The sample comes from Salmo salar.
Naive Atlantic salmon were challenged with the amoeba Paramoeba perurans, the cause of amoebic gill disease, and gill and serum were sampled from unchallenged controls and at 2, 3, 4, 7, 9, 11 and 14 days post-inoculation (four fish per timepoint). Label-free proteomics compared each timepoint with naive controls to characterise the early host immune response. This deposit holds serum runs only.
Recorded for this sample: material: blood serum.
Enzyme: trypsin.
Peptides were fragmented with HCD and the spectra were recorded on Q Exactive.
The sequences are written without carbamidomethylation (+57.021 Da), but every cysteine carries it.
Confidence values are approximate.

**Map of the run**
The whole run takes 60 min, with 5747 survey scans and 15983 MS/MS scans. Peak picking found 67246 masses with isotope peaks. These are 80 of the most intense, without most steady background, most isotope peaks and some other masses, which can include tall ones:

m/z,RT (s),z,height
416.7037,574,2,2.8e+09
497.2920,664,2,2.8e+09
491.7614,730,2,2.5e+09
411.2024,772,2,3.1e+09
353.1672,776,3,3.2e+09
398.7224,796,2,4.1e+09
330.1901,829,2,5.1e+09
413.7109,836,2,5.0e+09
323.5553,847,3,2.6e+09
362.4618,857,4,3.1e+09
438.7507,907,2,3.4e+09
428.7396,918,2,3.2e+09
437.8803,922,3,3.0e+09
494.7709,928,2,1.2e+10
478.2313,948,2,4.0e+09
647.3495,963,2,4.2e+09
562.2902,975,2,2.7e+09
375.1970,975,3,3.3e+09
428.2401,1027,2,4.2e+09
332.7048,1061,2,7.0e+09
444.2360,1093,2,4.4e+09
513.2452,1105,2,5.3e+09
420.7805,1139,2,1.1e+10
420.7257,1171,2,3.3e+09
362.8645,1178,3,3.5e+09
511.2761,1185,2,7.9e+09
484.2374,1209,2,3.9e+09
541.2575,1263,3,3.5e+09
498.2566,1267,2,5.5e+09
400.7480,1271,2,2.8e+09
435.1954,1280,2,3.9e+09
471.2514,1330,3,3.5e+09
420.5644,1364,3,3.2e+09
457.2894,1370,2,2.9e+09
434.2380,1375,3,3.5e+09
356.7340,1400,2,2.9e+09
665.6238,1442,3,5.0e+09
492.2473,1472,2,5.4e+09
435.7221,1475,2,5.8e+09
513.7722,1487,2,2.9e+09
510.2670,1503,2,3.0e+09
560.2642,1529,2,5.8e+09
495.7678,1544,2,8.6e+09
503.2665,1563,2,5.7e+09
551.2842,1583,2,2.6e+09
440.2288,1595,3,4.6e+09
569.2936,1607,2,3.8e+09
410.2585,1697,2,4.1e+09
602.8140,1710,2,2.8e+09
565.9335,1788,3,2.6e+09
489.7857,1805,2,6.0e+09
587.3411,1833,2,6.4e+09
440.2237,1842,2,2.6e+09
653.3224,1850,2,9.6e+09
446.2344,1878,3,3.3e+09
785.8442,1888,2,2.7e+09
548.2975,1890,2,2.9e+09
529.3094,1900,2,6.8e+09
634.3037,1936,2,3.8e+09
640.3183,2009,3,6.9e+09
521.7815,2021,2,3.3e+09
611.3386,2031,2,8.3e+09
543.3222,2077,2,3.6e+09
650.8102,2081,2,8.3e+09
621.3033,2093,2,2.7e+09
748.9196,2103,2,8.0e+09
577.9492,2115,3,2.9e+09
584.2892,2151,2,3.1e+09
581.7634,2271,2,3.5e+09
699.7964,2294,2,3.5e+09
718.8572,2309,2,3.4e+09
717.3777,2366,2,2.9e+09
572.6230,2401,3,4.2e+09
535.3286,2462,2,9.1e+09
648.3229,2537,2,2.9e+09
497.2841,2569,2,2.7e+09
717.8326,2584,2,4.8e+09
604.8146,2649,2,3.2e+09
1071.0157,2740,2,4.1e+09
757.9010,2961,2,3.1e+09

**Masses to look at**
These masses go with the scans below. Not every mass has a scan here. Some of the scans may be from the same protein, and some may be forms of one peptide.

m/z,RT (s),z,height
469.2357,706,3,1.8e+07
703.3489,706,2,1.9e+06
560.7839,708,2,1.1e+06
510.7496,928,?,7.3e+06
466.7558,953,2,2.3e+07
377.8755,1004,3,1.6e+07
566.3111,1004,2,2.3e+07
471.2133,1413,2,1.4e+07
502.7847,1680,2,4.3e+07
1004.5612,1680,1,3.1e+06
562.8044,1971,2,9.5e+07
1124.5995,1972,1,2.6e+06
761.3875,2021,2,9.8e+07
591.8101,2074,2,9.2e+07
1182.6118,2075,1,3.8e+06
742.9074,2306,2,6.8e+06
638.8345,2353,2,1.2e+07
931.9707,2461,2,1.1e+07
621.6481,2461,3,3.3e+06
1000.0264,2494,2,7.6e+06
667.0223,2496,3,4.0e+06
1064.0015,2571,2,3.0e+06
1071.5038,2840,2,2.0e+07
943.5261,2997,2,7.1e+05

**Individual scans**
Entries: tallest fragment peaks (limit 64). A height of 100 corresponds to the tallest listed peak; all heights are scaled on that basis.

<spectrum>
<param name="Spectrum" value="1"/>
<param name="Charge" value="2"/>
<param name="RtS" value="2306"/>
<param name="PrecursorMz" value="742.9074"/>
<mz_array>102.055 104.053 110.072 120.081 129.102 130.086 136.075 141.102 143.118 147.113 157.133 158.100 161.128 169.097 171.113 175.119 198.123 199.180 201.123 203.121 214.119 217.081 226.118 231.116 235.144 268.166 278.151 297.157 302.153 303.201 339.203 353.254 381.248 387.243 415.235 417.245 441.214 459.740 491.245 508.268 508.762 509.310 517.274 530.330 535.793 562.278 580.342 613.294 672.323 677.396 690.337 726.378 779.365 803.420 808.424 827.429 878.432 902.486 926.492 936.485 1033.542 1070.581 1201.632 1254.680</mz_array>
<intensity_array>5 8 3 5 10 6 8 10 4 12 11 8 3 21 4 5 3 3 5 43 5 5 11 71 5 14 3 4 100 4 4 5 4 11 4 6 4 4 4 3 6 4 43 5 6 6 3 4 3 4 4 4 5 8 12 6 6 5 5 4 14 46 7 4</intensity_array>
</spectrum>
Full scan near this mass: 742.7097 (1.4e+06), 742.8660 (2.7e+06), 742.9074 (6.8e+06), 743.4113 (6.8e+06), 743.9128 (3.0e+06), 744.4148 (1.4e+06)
Potential peptides:
1. LGIPAPQGSTQLFR, 0.90
Protein: Apolipoprotein B-100 (LOC106571178, A0A1S3M854)
Peaks accounted for: 120.081 [immonium F], 143.118 [a2], 171.113 [b2], 175.119 [y1], 353.254 [a4], 381.248 [b4], 459.740 [y8-18^2], 508.268 [y9-18^2], 508.762 [y9-17^2], 517.274 [y9^2], 677.396 [b7], 808.424 [y7], 936.485 [y8], 1033.542 [y9], 1201.632 [y11]

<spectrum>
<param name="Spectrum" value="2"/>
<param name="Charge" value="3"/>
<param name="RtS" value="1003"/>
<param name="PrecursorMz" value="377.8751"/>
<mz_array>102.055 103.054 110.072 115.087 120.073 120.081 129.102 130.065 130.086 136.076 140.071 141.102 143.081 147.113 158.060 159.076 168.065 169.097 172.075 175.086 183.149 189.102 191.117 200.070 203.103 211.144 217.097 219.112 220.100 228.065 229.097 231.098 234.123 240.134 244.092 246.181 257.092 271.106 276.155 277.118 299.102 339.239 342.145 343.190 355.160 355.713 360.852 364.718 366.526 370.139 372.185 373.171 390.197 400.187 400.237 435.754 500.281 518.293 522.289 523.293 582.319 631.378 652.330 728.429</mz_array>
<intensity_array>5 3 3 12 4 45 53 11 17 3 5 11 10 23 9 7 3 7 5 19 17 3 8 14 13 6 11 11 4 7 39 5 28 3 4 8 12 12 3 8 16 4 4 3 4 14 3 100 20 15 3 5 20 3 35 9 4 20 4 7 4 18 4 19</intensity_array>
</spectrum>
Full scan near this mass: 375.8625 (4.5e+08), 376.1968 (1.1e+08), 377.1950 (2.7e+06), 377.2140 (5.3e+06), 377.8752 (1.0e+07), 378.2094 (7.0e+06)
Potential peptides:
1. NFAAPLKNEK, 0.99
Protein: Apolipoprotein B-100 (LOC106571178, A0A1S3M854)
Peaks accounted for: 102.055 [immonium E], 115.087 [int AA-28], 120.081 [immonium F], 129.102 [y1-18], 130.086 [y1-17], 141.102 [int AP-28], 143.081 [int AA], 147.113 [y1], 169.097 [int AP], 183.149 [int PL-28], 191.117 [int FA-28], 211.144 [int PL], 219.112 [int FA], 234.123 [a2], 240.134 [int AAP], 244.092 [int NE], 276.155 [y2], 339.239 [int PLK], 355.713 [y6-18^2], 364.718 [y6^2], 372.185 [y3-18], 373.171 [y3-17], 390.197 [y3], 400.237 [y7^2], 435.754 [y8^2], 500.281 [y4-18], 518.293 [y4], 582.319 [int PLKNE], 631.378 [y5], 728.429 [y6]

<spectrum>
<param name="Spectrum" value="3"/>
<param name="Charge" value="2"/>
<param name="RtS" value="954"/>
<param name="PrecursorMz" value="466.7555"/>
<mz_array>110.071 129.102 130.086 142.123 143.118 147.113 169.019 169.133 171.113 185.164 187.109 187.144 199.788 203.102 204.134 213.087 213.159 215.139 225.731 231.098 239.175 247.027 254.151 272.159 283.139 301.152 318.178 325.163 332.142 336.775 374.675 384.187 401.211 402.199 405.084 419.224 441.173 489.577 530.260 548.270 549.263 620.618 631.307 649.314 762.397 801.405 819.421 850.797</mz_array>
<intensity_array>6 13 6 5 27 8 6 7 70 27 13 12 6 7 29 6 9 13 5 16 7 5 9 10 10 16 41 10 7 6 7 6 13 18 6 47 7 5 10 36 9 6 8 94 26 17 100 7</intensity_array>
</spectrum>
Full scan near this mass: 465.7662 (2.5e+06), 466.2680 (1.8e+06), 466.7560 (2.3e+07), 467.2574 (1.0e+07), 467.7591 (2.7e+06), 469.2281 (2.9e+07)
Potential peptides:
1. IGLTETNGK, 0.99
Protein: Apolipoprotein B-100 (LOC106571178, A0A1S3M854)
Peaks accounted for: 129.102 [y1-18], 130.086 [y1-17], 143.118 [a2], 147.113 [y1], 171.113 [b2], 187.109 [y2-17], 187.144 [int LT-28], 203.102 [int TE-28], 204.134 [y2], 213.087 [int TE-18], 215.139 [int LT], 231.098 [int TE], 254.151 [int GLT-18], 272.159 [int GLT], 301.152 [y3-17], 318.178 [y3], 325.163 [y6^2], 332.142 [int TET], 401.211 [y4-18], 402.199 [y4-17], 419.224 [y4], 530.260 [y5-18], 548.270 [y5], 631.307 [y6-18], 649.314 [y6], 762.397 [y7], 801.405 [y8-18], 819.421 [y8]

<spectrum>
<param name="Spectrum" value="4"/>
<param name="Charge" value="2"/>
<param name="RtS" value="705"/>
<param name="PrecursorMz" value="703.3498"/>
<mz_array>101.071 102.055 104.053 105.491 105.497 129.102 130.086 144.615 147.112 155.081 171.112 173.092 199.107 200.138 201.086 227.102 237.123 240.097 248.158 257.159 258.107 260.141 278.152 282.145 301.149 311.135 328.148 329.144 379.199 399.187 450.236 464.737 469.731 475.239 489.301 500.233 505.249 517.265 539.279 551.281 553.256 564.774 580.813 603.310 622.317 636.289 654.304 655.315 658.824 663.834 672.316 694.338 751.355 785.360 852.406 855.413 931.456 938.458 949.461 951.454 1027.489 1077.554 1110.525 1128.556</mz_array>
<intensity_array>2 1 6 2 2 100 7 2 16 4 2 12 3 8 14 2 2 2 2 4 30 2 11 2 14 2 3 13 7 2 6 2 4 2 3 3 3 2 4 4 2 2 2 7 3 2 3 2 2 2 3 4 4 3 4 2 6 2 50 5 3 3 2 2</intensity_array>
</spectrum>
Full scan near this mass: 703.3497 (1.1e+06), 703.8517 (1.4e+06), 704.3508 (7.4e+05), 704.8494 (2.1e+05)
Potential peptides:
1. AEGAKPTEATATMK, 0.99
Protein: Apolipoprotein B-100 (LOC106571178, A0A1S3M854)
Peaks accounted for: 102.055 [immonium E], 104.053 [immonium M], 129.102 [y1-18], 130.086 [y1-17], 147.112 [y1], 171.112 [int PT-28], 173.092 [a2], 199.107 [int PT], 200.138 [int AK], 201.086 [b2], 240.097 [b3-18], 257.159 [int GAK], 258.107 [b3], 260.141 [y2-18], 278.152 [y2], 301.149 [a4], 311.135 [b4-18], 328.148 [int PTE], 329.144 [b4], 379.199 [y3], 399.187 [int PTEA], 450.236 [y4], 469.731 [b10-18^2], 475.239 [y9^2], 500.233 [int PTEAT], 505.249 [b11-18^2], 539.279 [y10^2], 551.281 [y5], 564.774 [b12^2], 603.310 [y12^2], 622.317 [y6], 658.824 [y13-18^2], 694.338 [precursor-18^2], 751.355 [y7], 852.406 [y8], 855.413 [b9], 931.456 [y9-18], 938.458 [b10-18], 949.461 [y9], 1027.489 [b11], 1077.554 [y10], 1110.525 [b12-18], 1128.556 [b12]

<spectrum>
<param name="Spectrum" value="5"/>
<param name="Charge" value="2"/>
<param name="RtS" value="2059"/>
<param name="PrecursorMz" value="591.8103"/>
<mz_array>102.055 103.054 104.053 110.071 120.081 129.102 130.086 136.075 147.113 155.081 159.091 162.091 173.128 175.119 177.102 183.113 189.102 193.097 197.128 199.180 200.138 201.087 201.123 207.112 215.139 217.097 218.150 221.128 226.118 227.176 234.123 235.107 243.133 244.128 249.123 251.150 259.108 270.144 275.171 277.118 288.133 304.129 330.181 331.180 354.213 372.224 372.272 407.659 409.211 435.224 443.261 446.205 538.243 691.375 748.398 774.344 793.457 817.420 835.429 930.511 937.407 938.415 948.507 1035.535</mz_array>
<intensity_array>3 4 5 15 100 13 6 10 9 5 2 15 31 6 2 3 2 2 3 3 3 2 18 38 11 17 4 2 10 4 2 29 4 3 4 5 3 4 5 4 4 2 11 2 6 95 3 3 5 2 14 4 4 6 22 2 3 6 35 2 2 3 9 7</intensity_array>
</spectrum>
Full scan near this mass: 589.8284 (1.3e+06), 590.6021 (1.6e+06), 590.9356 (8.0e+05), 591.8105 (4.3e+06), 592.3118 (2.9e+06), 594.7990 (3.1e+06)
Potential peptides:
1. FSLSGTFAPGAK, 0.99
Protein: Apolipoprotein B-100 (LOC106571178, A0A1S3M854)
Peaks accounted for: 120.081 [immonium F], 129.102 [y1-18], 130.086 [y1-17], 147.113 [y1], 155.081 [int PG], 200.138 [y2-18], 201.123 [y2-17], 207.112 [a2], 217.097 [b2-18], 218.150 [y2], 221.128 [int TF-28], 226.118 [int APG], 235.107 [b2], 249.123 [int TF], 275.171 [y3], 330.181 [b3-18], 354.213 [y4-18], 372.224 [y4], 409.211 [y9-18^2], 435.224 [b4], 443.261 [y5], 691.375 [y7], 748.398 [y8], 817.420 [y9-18], 835.429 [y9], 930.511 [y10-18], 948.507 [y10]

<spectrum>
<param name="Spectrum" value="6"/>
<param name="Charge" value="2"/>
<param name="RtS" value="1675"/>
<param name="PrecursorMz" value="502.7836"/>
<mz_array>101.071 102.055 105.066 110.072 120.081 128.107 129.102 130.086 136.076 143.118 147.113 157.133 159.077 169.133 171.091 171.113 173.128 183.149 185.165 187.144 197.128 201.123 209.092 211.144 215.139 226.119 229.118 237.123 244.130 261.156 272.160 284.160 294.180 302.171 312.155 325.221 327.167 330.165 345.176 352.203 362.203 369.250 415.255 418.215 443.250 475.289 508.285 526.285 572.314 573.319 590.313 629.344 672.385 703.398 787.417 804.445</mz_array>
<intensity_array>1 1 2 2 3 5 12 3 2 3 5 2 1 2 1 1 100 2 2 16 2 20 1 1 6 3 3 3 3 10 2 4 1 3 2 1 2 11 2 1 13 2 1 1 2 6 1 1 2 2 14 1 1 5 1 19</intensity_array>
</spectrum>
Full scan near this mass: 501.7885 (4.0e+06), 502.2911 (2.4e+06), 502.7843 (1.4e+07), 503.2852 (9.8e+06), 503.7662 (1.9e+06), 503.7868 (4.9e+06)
Potential peptides:
1. SITIDITNK, 0.99
Protein: Apolipoprotein B-100 (LOC106571178, A0A1S3M854)
Peaks accounted for: 129.102 [y1-18], 130.086 [y1-17], 147.113 [y1], 173.128 [a2], 187.144 [int IT-28], 197.128 [int IT-18], 201.123 [b2], 215.139 [int IT], 229.118 [int ID], 244.130 [y2-17], 261.156 [y2], 284.160 [b3-18], 302.171 [b3], 312.155 [int TID-18], 330.165 [int TID], 345.176 [y3-17], 352.203 [y6^2], 362.203 [y3], 415.255 [b4], 443.250 [int ITID], 475.289 [y4], 590.313 [y5], 703.398 [y6], 787.417 [y7-17], 804.445 [y7]

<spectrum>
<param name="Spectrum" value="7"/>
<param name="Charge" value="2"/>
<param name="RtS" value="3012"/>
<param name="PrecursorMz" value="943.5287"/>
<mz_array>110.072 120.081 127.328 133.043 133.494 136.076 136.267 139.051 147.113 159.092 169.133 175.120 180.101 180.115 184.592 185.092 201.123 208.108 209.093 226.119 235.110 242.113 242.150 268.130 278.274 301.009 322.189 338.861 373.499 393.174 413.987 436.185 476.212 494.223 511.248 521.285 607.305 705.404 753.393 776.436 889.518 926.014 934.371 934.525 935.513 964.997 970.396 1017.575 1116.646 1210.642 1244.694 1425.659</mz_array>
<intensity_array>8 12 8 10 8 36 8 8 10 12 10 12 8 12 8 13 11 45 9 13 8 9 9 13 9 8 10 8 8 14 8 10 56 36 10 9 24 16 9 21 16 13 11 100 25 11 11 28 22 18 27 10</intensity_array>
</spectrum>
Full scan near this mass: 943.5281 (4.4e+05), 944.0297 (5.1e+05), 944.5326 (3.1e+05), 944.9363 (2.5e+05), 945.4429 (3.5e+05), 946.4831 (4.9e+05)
Potential peptides:
1. QPTTTLQVQLAAIQAFR, 0.99
Protein: Apolipoprotein B-100 (LOC106571178, A0A1S3M854)
Peaks accounted for: 120.081 [immonium F], 175.120 [y1], 208.108 [b2-18], 209.093 [b2-17], 226.119 [b2], 242.150 [int LQ], 322.189 [y2], 511.248 [b5-18], 521.285 [y4], 705.404 [y6], 753.393 [b7-17], 776.436 [y7], 889.518 [y8], 934.525 [precursor-18^2], 1017.575 [y9], 1116.646 [y10], 1244.694 [y11]

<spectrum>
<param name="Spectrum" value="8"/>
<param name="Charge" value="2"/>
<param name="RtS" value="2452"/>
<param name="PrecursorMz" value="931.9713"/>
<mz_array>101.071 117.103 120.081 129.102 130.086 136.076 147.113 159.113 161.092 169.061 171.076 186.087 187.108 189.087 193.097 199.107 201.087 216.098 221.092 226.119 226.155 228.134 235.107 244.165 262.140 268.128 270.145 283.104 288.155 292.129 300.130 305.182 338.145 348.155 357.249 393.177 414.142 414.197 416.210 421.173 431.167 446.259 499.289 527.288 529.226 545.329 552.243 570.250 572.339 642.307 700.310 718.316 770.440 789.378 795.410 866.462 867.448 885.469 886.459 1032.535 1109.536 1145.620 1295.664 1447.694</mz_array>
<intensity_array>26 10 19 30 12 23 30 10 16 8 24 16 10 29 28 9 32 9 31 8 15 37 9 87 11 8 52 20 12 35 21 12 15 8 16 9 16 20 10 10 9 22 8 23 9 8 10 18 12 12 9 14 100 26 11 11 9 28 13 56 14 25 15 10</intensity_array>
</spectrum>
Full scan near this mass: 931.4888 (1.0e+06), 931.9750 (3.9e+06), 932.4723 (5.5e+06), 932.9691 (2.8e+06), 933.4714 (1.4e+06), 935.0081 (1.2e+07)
Potential peptides:
1. TSVQGNMIFDPTSQLPK, 0.99
Protein: Apolipoprotein B-100 (LOC106571178, A0A1S3M854)
Peaks accounted for: 101.071 [immonium Q], 120.081 [immonium F], 129.102 [y1-18], 130.086 [y1-17], 147.113 [y1], 159.113 [int SV-28], 161.092 [a2], 171.076 [b2-18], 186.087 [int QG], 187.108 [int SV], 189.087 [b2], 199.107 [int PT], 216.098 [int SQ], 226.155 [y2-18], 228.134 [int VQ], 244.165 [y2], 270.145 [b3-18], 288.155 [b3], 300.130 [int QGN], 357.249 [y3], 414.197 [int PTSQ], 416.210 [b4], 570.250 [b6-17], 572.339 [y5], 700.310 [b7-18], 718.316 [b7], 770.440 [y7], 867.448 [y8-18], 885.469 [y8], 1032.535 [y9], 1145.620 [y10]
Likely also present: GYAEFSVDQASYVALDK, 2+, precursor 931.94. Ions: 221.092 [b2], 262.140 [y2], 292.129 [b3], 421.173 [b4], 446.259 [y4], 545.329 [y5], 866.462 [y8]

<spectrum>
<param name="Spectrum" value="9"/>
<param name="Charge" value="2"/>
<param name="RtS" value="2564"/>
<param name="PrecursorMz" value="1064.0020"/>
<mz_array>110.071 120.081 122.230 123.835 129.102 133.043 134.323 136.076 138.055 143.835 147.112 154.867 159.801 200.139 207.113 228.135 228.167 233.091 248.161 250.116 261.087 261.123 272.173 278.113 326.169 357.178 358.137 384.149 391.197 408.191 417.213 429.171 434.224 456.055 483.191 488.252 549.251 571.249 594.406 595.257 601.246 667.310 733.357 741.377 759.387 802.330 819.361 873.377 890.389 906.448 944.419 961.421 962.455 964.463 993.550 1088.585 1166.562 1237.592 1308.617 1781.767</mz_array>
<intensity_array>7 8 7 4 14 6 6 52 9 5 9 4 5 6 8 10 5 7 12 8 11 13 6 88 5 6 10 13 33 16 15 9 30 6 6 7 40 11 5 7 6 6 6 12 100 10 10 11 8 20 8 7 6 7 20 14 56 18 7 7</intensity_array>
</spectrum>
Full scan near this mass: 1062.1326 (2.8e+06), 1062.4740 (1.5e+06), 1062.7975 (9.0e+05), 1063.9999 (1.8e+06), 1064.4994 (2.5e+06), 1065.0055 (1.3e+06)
Potential peptides:
1. YNLAGDNAAAPYFPLN(+0.98)GETK, 0.99
Protein: Apolipoprotein B-100 (LOC106571178, A0A1S3M854)
Peaks accounted for: 120.081 [immonium F], 129.102 [y1-18], 136.076 [immonium Y], 147.112 [y1], 200.139 [int NL-28], 228.135 [int NL], 248.161 [y2], 250.116 [a2], 261.087 [b2-17], 261.123 [int PY], 278.113 [b2], 326.169 [int PLN(+0.98)], 357.178 [int LAGD], 358.137 [int AGDN], 391.197 [b3], 408.191 [int PYF], 434.224 [y4], 549.251 [y5], 733.357 [int PYFPLN(+0.98)], 741.377 [y7-18], 759.387 [y7], 802.330 [b8-17], 819.361 [b8], 873.377 [b9-17], 890.389 [b9], 906.448 [y8], 944.419 [b10-17], 961.421 [b10], 1166.562 [y10], 1237.592 [y11]

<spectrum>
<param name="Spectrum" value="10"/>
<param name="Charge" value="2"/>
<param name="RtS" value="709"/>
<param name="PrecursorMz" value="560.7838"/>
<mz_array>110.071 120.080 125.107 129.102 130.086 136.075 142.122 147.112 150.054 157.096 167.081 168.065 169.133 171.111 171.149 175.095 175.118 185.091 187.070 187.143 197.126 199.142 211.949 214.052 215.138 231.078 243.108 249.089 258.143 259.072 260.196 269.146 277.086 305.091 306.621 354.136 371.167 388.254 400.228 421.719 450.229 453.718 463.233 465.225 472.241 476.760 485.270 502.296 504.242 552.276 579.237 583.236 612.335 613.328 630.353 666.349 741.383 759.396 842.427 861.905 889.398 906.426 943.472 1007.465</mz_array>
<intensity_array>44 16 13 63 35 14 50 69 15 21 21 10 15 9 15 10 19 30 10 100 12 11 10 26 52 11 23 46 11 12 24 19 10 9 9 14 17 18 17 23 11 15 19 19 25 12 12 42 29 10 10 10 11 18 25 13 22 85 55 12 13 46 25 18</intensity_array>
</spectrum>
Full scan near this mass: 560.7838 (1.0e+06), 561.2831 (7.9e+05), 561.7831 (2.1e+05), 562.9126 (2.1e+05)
Potential peptides:
1. ITM(+15.99)EQNQIK, 0.99
Protein: Apolipoprotein B-100 (LOC106571178, A0A1S3M854)
Peaks accounted for: 129.102 [y1-18], 130.086 [y1-17], 147.112 [y1], 187.143 [a2], 197.126 [b2-18], 215.138 [b2], 231.078 [int TM(+15.99)-18], 243.108 [int QN], 249.089 [int TM(+15.99)], 259.072 [int M(+15.99)E-18], 260.196 [y2], 277.086 [int M(+15.99)E], 371.167 [int QNQ], 388.254 [y3], 421.719 [y7-64^2], 453.718 [y7^2], 472.241 [y8-64^2], 485.270 [y4-17], 502.296 [y4], 504.242 [y8^2], 552.276 [precursor-17^2], 613.328 [y5-17], 630.353 [y5], 741.383 [y6-18], 759.396 [y6], 842.427 [y7-64], 889.398 [y7-17], 906.426 [y7]

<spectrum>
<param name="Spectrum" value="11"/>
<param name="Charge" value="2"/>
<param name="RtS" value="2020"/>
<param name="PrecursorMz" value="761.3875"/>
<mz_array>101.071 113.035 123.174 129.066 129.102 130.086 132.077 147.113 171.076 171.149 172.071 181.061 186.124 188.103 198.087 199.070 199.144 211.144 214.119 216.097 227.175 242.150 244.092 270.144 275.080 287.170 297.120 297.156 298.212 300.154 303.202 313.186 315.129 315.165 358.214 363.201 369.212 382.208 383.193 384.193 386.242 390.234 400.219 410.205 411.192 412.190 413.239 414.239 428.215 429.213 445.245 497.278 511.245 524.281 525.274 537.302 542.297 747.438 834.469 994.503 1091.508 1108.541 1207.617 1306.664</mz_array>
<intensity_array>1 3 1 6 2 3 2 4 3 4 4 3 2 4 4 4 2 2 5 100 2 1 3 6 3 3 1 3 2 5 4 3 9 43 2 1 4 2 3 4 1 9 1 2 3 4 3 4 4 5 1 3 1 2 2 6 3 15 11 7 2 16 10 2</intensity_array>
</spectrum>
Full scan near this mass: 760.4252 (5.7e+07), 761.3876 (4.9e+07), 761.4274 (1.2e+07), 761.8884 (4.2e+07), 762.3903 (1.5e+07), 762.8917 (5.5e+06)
Potential peptides:
1. TNVVNCSPLFSGVK, 0.99
Protein: Apolipoprotein B-100 (LOC106571178, A0A1S3M854)
Peaks accounted for: 129.102 [y1-18], 130.086 [y1-17], 147.113 [y1], 171.149 [int VV-28], 186.124 [int NV-28], 188.103 [a2], 198.087 [b2-18], 199.070 [b2-17], 199.144 [int VV], 211.144 [int PL], 214.119 [int NV], 216.097 [b2], 275.080 [int NC], 287.170 [a3], 297.156 [b3-18], 303.202 [y3], 313.186 [int NVV], 315.165 [b3], 358.214 [int PLF], 386.242 [a4], 390.234 [y4], 414.239 [b4], 445.245 [int SPLF], 511.245 [b5-17], 537.302 [y5], 747.438 [y7], 834.469 [y8], 994.503 [y9], 1091.508 [y10-17], 1108.541 [y10], 1207.617 [y11]

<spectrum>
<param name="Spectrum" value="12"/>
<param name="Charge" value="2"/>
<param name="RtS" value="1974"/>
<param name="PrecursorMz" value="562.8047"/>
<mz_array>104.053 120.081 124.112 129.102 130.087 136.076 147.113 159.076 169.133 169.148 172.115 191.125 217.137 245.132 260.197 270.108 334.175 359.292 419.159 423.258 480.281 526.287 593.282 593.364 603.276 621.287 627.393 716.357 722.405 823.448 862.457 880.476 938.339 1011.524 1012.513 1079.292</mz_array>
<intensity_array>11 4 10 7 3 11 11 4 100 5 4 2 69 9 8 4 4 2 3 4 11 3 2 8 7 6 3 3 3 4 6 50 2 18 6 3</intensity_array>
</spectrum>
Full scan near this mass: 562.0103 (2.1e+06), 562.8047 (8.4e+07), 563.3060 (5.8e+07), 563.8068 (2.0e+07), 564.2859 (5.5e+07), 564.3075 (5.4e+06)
Potential peptides:
1. IMGTELGYIK, 0.99
Protein: Apolipoprotein B-100 (LOC106571178, A0A1S3M854)
Peaks accounted for: 104.053 [immonium M], 129.102 [y1-18], 130.087 [y1-17], 136.076 [immonium Y], 147.113 [y1], 159.076 [int GT], 217.137 [a2], 245.132 [b2], 260.197 [y2], 334.175 [int LGY], 419.159 [int MGTE], 423.258 [y3], 480.281 [y4], 593.364 [y5], 722.405 [y6], 823.448 [y7], 862.457 [y8-18], 880.476 [y8], 1011.524 [y9]

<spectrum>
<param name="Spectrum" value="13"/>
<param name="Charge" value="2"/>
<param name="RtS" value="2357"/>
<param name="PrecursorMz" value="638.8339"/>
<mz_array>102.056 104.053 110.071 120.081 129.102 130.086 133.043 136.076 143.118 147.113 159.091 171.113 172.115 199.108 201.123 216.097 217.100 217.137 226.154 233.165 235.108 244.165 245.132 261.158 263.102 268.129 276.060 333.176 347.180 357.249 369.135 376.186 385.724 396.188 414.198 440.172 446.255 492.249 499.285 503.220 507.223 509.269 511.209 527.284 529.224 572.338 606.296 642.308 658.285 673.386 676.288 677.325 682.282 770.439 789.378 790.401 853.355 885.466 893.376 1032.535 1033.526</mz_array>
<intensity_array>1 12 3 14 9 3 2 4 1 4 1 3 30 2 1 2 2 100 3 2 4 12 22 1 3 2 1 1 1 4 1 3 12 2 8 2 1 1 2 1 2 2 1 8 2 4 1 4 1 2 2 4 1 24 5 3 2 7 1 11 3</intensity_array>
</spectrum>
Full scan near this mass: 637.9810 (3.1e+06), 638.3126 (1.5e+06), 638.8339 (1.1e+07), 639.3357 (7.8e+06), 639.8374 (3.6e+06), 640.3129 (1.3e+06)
Compared with scan 8, the neutral mass is about 586.27 Da lighter. Recurring here: that scan's y1, y2, y3, y5, y7, y8 and y9.
Potential peptides:
1. MIFDPTSQLPK, 0.99
Protein: Apolipoprotein B-100 (LOC106571178, A0A1S3M854)
Peaks accounted for: 104.053 [immonium M], 120.081 [immonium F], 129.102 [y1-18], 130.086 [y1-17], 147.113 [y1], 171.113 [int PT-28], 199.108 [int PT], 216.097 [int SQ], 217.137 [a2], 226.154 [y2-18], 233.165 [int IF-28], 235.108 [int FD-28], 244.165 [y2], 245.132 [b2], 261.158 [int IF], 263.102 [int FD], 357.249 [y3], 376.186 [int IFD], 385.724 [y7^2], 414.198 [int PTSQ], 507.223 [b4], 527.284 [int PTSQL], 572.338 [y5], 673.386 [y6], 770.439 [y7], 885.466 [y8], 1032.535 [y9]

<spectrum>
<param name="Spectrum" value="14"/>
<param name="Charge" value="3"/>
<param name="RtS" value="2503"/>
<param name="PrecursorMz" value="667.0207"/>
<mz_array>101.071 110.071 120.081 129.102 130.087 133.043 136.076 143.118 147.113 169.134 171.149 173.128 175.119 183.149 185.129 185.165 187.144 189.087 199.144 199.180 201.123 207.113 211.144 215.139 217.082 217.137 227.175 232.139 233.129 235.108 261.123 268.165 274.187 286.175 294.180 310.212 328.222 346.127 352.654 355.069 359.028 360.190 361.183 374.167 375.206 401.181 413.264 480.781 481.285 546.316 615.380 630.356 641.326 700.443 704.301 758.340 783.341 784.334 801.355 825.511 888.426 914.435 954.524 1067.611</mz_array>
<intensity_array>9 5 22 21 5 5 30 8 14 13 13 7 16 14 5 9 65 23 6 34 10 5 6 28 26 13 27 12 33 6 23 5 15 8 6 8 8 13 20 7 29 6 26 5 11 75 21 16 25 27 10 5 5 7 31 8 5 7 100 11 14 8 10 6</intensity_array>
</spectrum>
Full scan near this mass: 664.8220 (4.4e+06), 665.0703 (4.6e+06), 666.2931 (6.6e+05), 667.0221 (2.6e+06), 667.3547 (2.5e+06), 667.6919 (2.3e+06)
Potential peptides:
1. ILTVTSGQATLIPPMDEGR, 0.99
Protein: Apolipoprotein B-100 (LOC106571178, A0A1S3M854)
Peaks accounted for: 101.071 [immonium Q], 175.119 [y1], 199.180 [a2], 227.175 [b2], 232.139 [y2], 268.165 [int ATL-18], 286.175 [int ATL], 310.212 [b3-18], 328.222 [b3], 352.654 [y6^2], 361.183 [y3], 374.167 [int TSGQ], 401.181 [y7^2], 704.301 [y6], 783.341 [y7-18], 784.334 [y7-17], 801.355 [y7], 914.435 [y8], 954.524 [b10-18], 1067.611 [b11-18]

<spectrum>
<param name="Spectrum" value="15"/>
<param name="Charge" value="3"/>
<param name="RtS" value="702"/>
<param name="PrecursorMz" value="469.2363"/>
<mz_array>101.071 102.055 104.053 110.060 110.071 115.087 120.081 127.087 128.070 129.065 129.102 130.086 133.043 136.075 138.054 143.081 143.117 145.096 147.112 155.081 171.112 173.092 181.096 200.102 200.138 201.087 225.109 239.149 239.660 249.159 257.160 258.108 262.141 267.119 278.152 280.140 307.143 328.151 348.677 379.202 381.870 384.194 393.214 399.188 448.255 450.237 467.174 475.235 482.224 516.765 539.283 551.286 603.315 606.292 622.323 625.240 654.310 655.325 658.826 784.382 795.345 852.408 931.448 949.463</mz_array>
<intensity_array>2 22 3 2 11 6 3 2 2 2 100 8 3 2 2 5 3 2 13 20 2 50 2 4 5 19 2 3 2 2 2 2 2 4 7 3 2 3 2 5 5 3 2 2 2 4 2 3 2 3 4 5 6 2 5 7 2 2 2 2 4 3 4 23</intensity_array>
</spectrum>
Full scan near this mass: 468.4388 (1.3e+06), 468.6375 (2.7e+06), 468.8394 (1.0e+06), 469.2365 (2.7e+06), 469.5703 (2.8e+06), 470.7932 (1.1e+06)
Same neutral mass as scan 4, in a different charge state and at about the same time. Shared peaks include scan 4's y4, y5, y6, y8, y9, y9^2, y10^2 and y12^2.
Potential peptides:
1. AEGAKPTEATATMK, 0.99
Protein: Apolipoprotein B-100 (LOC106571178, A0A1S3M854)
Peaks accounted for: 102.055 [immonium E], 104.053 [immonium M], 129.102 [y1-18], 130.086 [y1-17], 147.112 [y1], 173.092 [a2], 181.096 [y3-18^2], 201.087 [b2], 257.160 [int GAK], 258.108 [b3], 278.152 [y2], 328.151 [int PTE], 379.202 [y3], 399.188 [int PTEA], 450.237 [y4], 475.235 [y9^2], 539.283 [y10^2], 551.286 [y5], 603.315 [y12^2], 622.323 [y6], 658.826 [y13-18^2], 784.382 [b8], 852.408 [y8], 931.448 [y9-18], 949.463 [y9]
Likely also present: AAGLSACCK, 2+, precursor 469.22. Ions: 143.081 [b2], 200.102 [b3], 307.143 [y2], 467.174 [y3], 625.240 [y5], 795.345 [y7]

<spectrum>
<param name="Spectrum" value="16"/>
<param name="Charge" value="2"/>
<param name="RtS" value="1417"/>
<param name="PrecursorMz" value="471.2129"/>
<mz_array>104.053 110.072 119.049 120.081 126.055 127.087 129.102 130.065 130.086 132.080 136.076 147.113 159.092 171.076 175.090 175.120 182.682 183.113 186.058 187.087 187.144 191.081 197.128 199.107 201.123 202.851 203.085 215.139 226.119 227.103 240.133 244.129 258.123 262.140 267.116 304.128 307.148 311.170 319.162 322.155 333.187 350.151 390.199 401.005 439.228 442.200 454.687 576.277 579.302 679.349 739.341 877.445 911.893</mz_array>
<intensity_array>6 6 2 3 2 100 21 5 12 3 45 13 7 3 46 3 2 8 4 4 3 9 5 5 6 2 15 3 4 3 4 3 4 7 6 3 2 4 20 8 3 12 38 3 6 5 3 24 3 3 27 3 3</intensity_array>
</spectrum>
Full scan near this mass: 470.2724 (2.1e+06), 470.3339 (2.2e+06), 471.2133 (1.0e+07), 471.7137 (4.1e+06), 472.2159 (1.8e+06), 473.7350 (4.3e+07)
Potential peptides:
1. AMYWAGDK, 0.99
Protein: Apolipoprotein B-100 (LOC106571178, A0A1S3M854)
Peaks accounted for: 104.053 [immonium M], 129.102 [y1-18], 130.086 [y1-17], 136.076 [immonium Y], 147.113 [y1], 159.092 [immonium W], 175.090 [a2], 187.087 [y4-17^2], 203.085 [b2], 244.129 [y2-18], 258.123 [int WA], 262.140 [y2], 319.162 [y3], 322.155 [int YW-28], 350.151 [int YW], 390.199 [y4], 576.277 [y5], 739.341 [y6]

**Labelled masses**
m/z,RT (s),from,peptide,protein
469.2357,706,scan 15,AEGAKPTEATATMK,Apolipoprotein B-100 (A0A1S3M854)
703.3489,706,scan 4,AEGAKPTEATATMK,Apolipoprotein B-100 (A0A1S3M854)
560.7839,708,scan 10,ITM(+15.99)EQNQIK,Apolipoprotein B-100 (A0A1S3M854)
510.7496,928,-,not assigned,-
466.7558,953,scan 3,IGLTETNGK,Apolipoprotein B-100 (A0A1S3M854)
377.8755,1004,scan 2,NFAAPLKNEK,Apolipoprotein B-100 (A0A1S3M854)
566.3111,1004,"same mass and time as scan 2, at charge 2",NFAAPLKNEK,Apolipoprotein B-100 (A0A1S3M854)
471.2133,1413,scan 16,AMYWAGDK,Apolipoprotein B-100 (A0A1S3M854)
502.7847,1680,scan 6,SITIDITNK,Apolipoprotein B-100 (A0A1S3M854)
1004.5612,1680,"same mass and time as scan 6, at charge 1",SITIDITNK,Apolipoprotein B-100 (A0A1S3M854)
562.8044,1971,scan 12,IMGTELGYIK,Apolipoprotein B-100 (A0A1S3M854)
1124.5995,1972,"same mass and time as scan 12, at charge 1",IMGTELGYIK,Apolipoprotein B-100 (A0A1S3M854)
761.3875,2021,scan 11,TNVVNCSPLFSGVK,Apolipoprotein B-100 (A0A1S3M854)
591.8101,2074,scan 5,FSLSGTFAPGAK,Apolipoprotein B-100 (A0A1S3M854)
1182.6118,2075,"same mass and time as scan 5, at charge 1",FSLSGTFAPGAK,Apolipoprotein B-100 (A0A1S3M854)
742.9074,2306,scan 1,LGIPAPQGSTQLFR,Apolipoprotein B-100 (A0A1S3M854)
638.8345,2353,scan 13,MIFDPTSQLPK,Apolipoprotein B-100 (A0A1S3M854)
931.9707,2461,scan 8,TSVQGNMIFDPTSQLPK,Apolipoprotein B-100 (A0A1S3M854)
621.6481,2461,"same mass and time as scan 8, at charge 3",TSVQGNMIFDPTSQLPK,Apolipoprotein B-100 (A0A1S3M854)
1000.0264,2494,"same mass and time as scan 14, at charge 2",ILTVTSGQATLIPPMDEGR,Apolipoprotein B-100 (A0A1S3M854)
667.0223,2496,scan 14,ILTVTSGQATLIPPMDEGR,Apolipoprotein B-100 (A0A1S3M854)
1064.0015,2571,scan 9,YNLAGDNAAAPYFPLN(+0.98)GETK,Apolipoprotein B-100 (A0A1S3M854)
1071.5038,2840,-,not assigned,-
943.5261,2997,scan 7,QPTTTLQVQLAAIQAFR,Apolipoprotein B-100 (A0A1S3M854)

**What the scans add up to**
- Scans 1, 2, 3, 4, 5, 6, 7, 8, 9, 10, 11, 12, 13, 14, 15 and 16: 15 peptides of Apolipoprotein B-100 (LOC106571178, A0A1S3M854). These scans cover residues 506-522, 649-665, 713-720, 731-740, 776-785, 846-857, 911-933, 938-970, 977-996, 1038-1051 and 1076-1093 of its 3313 residues.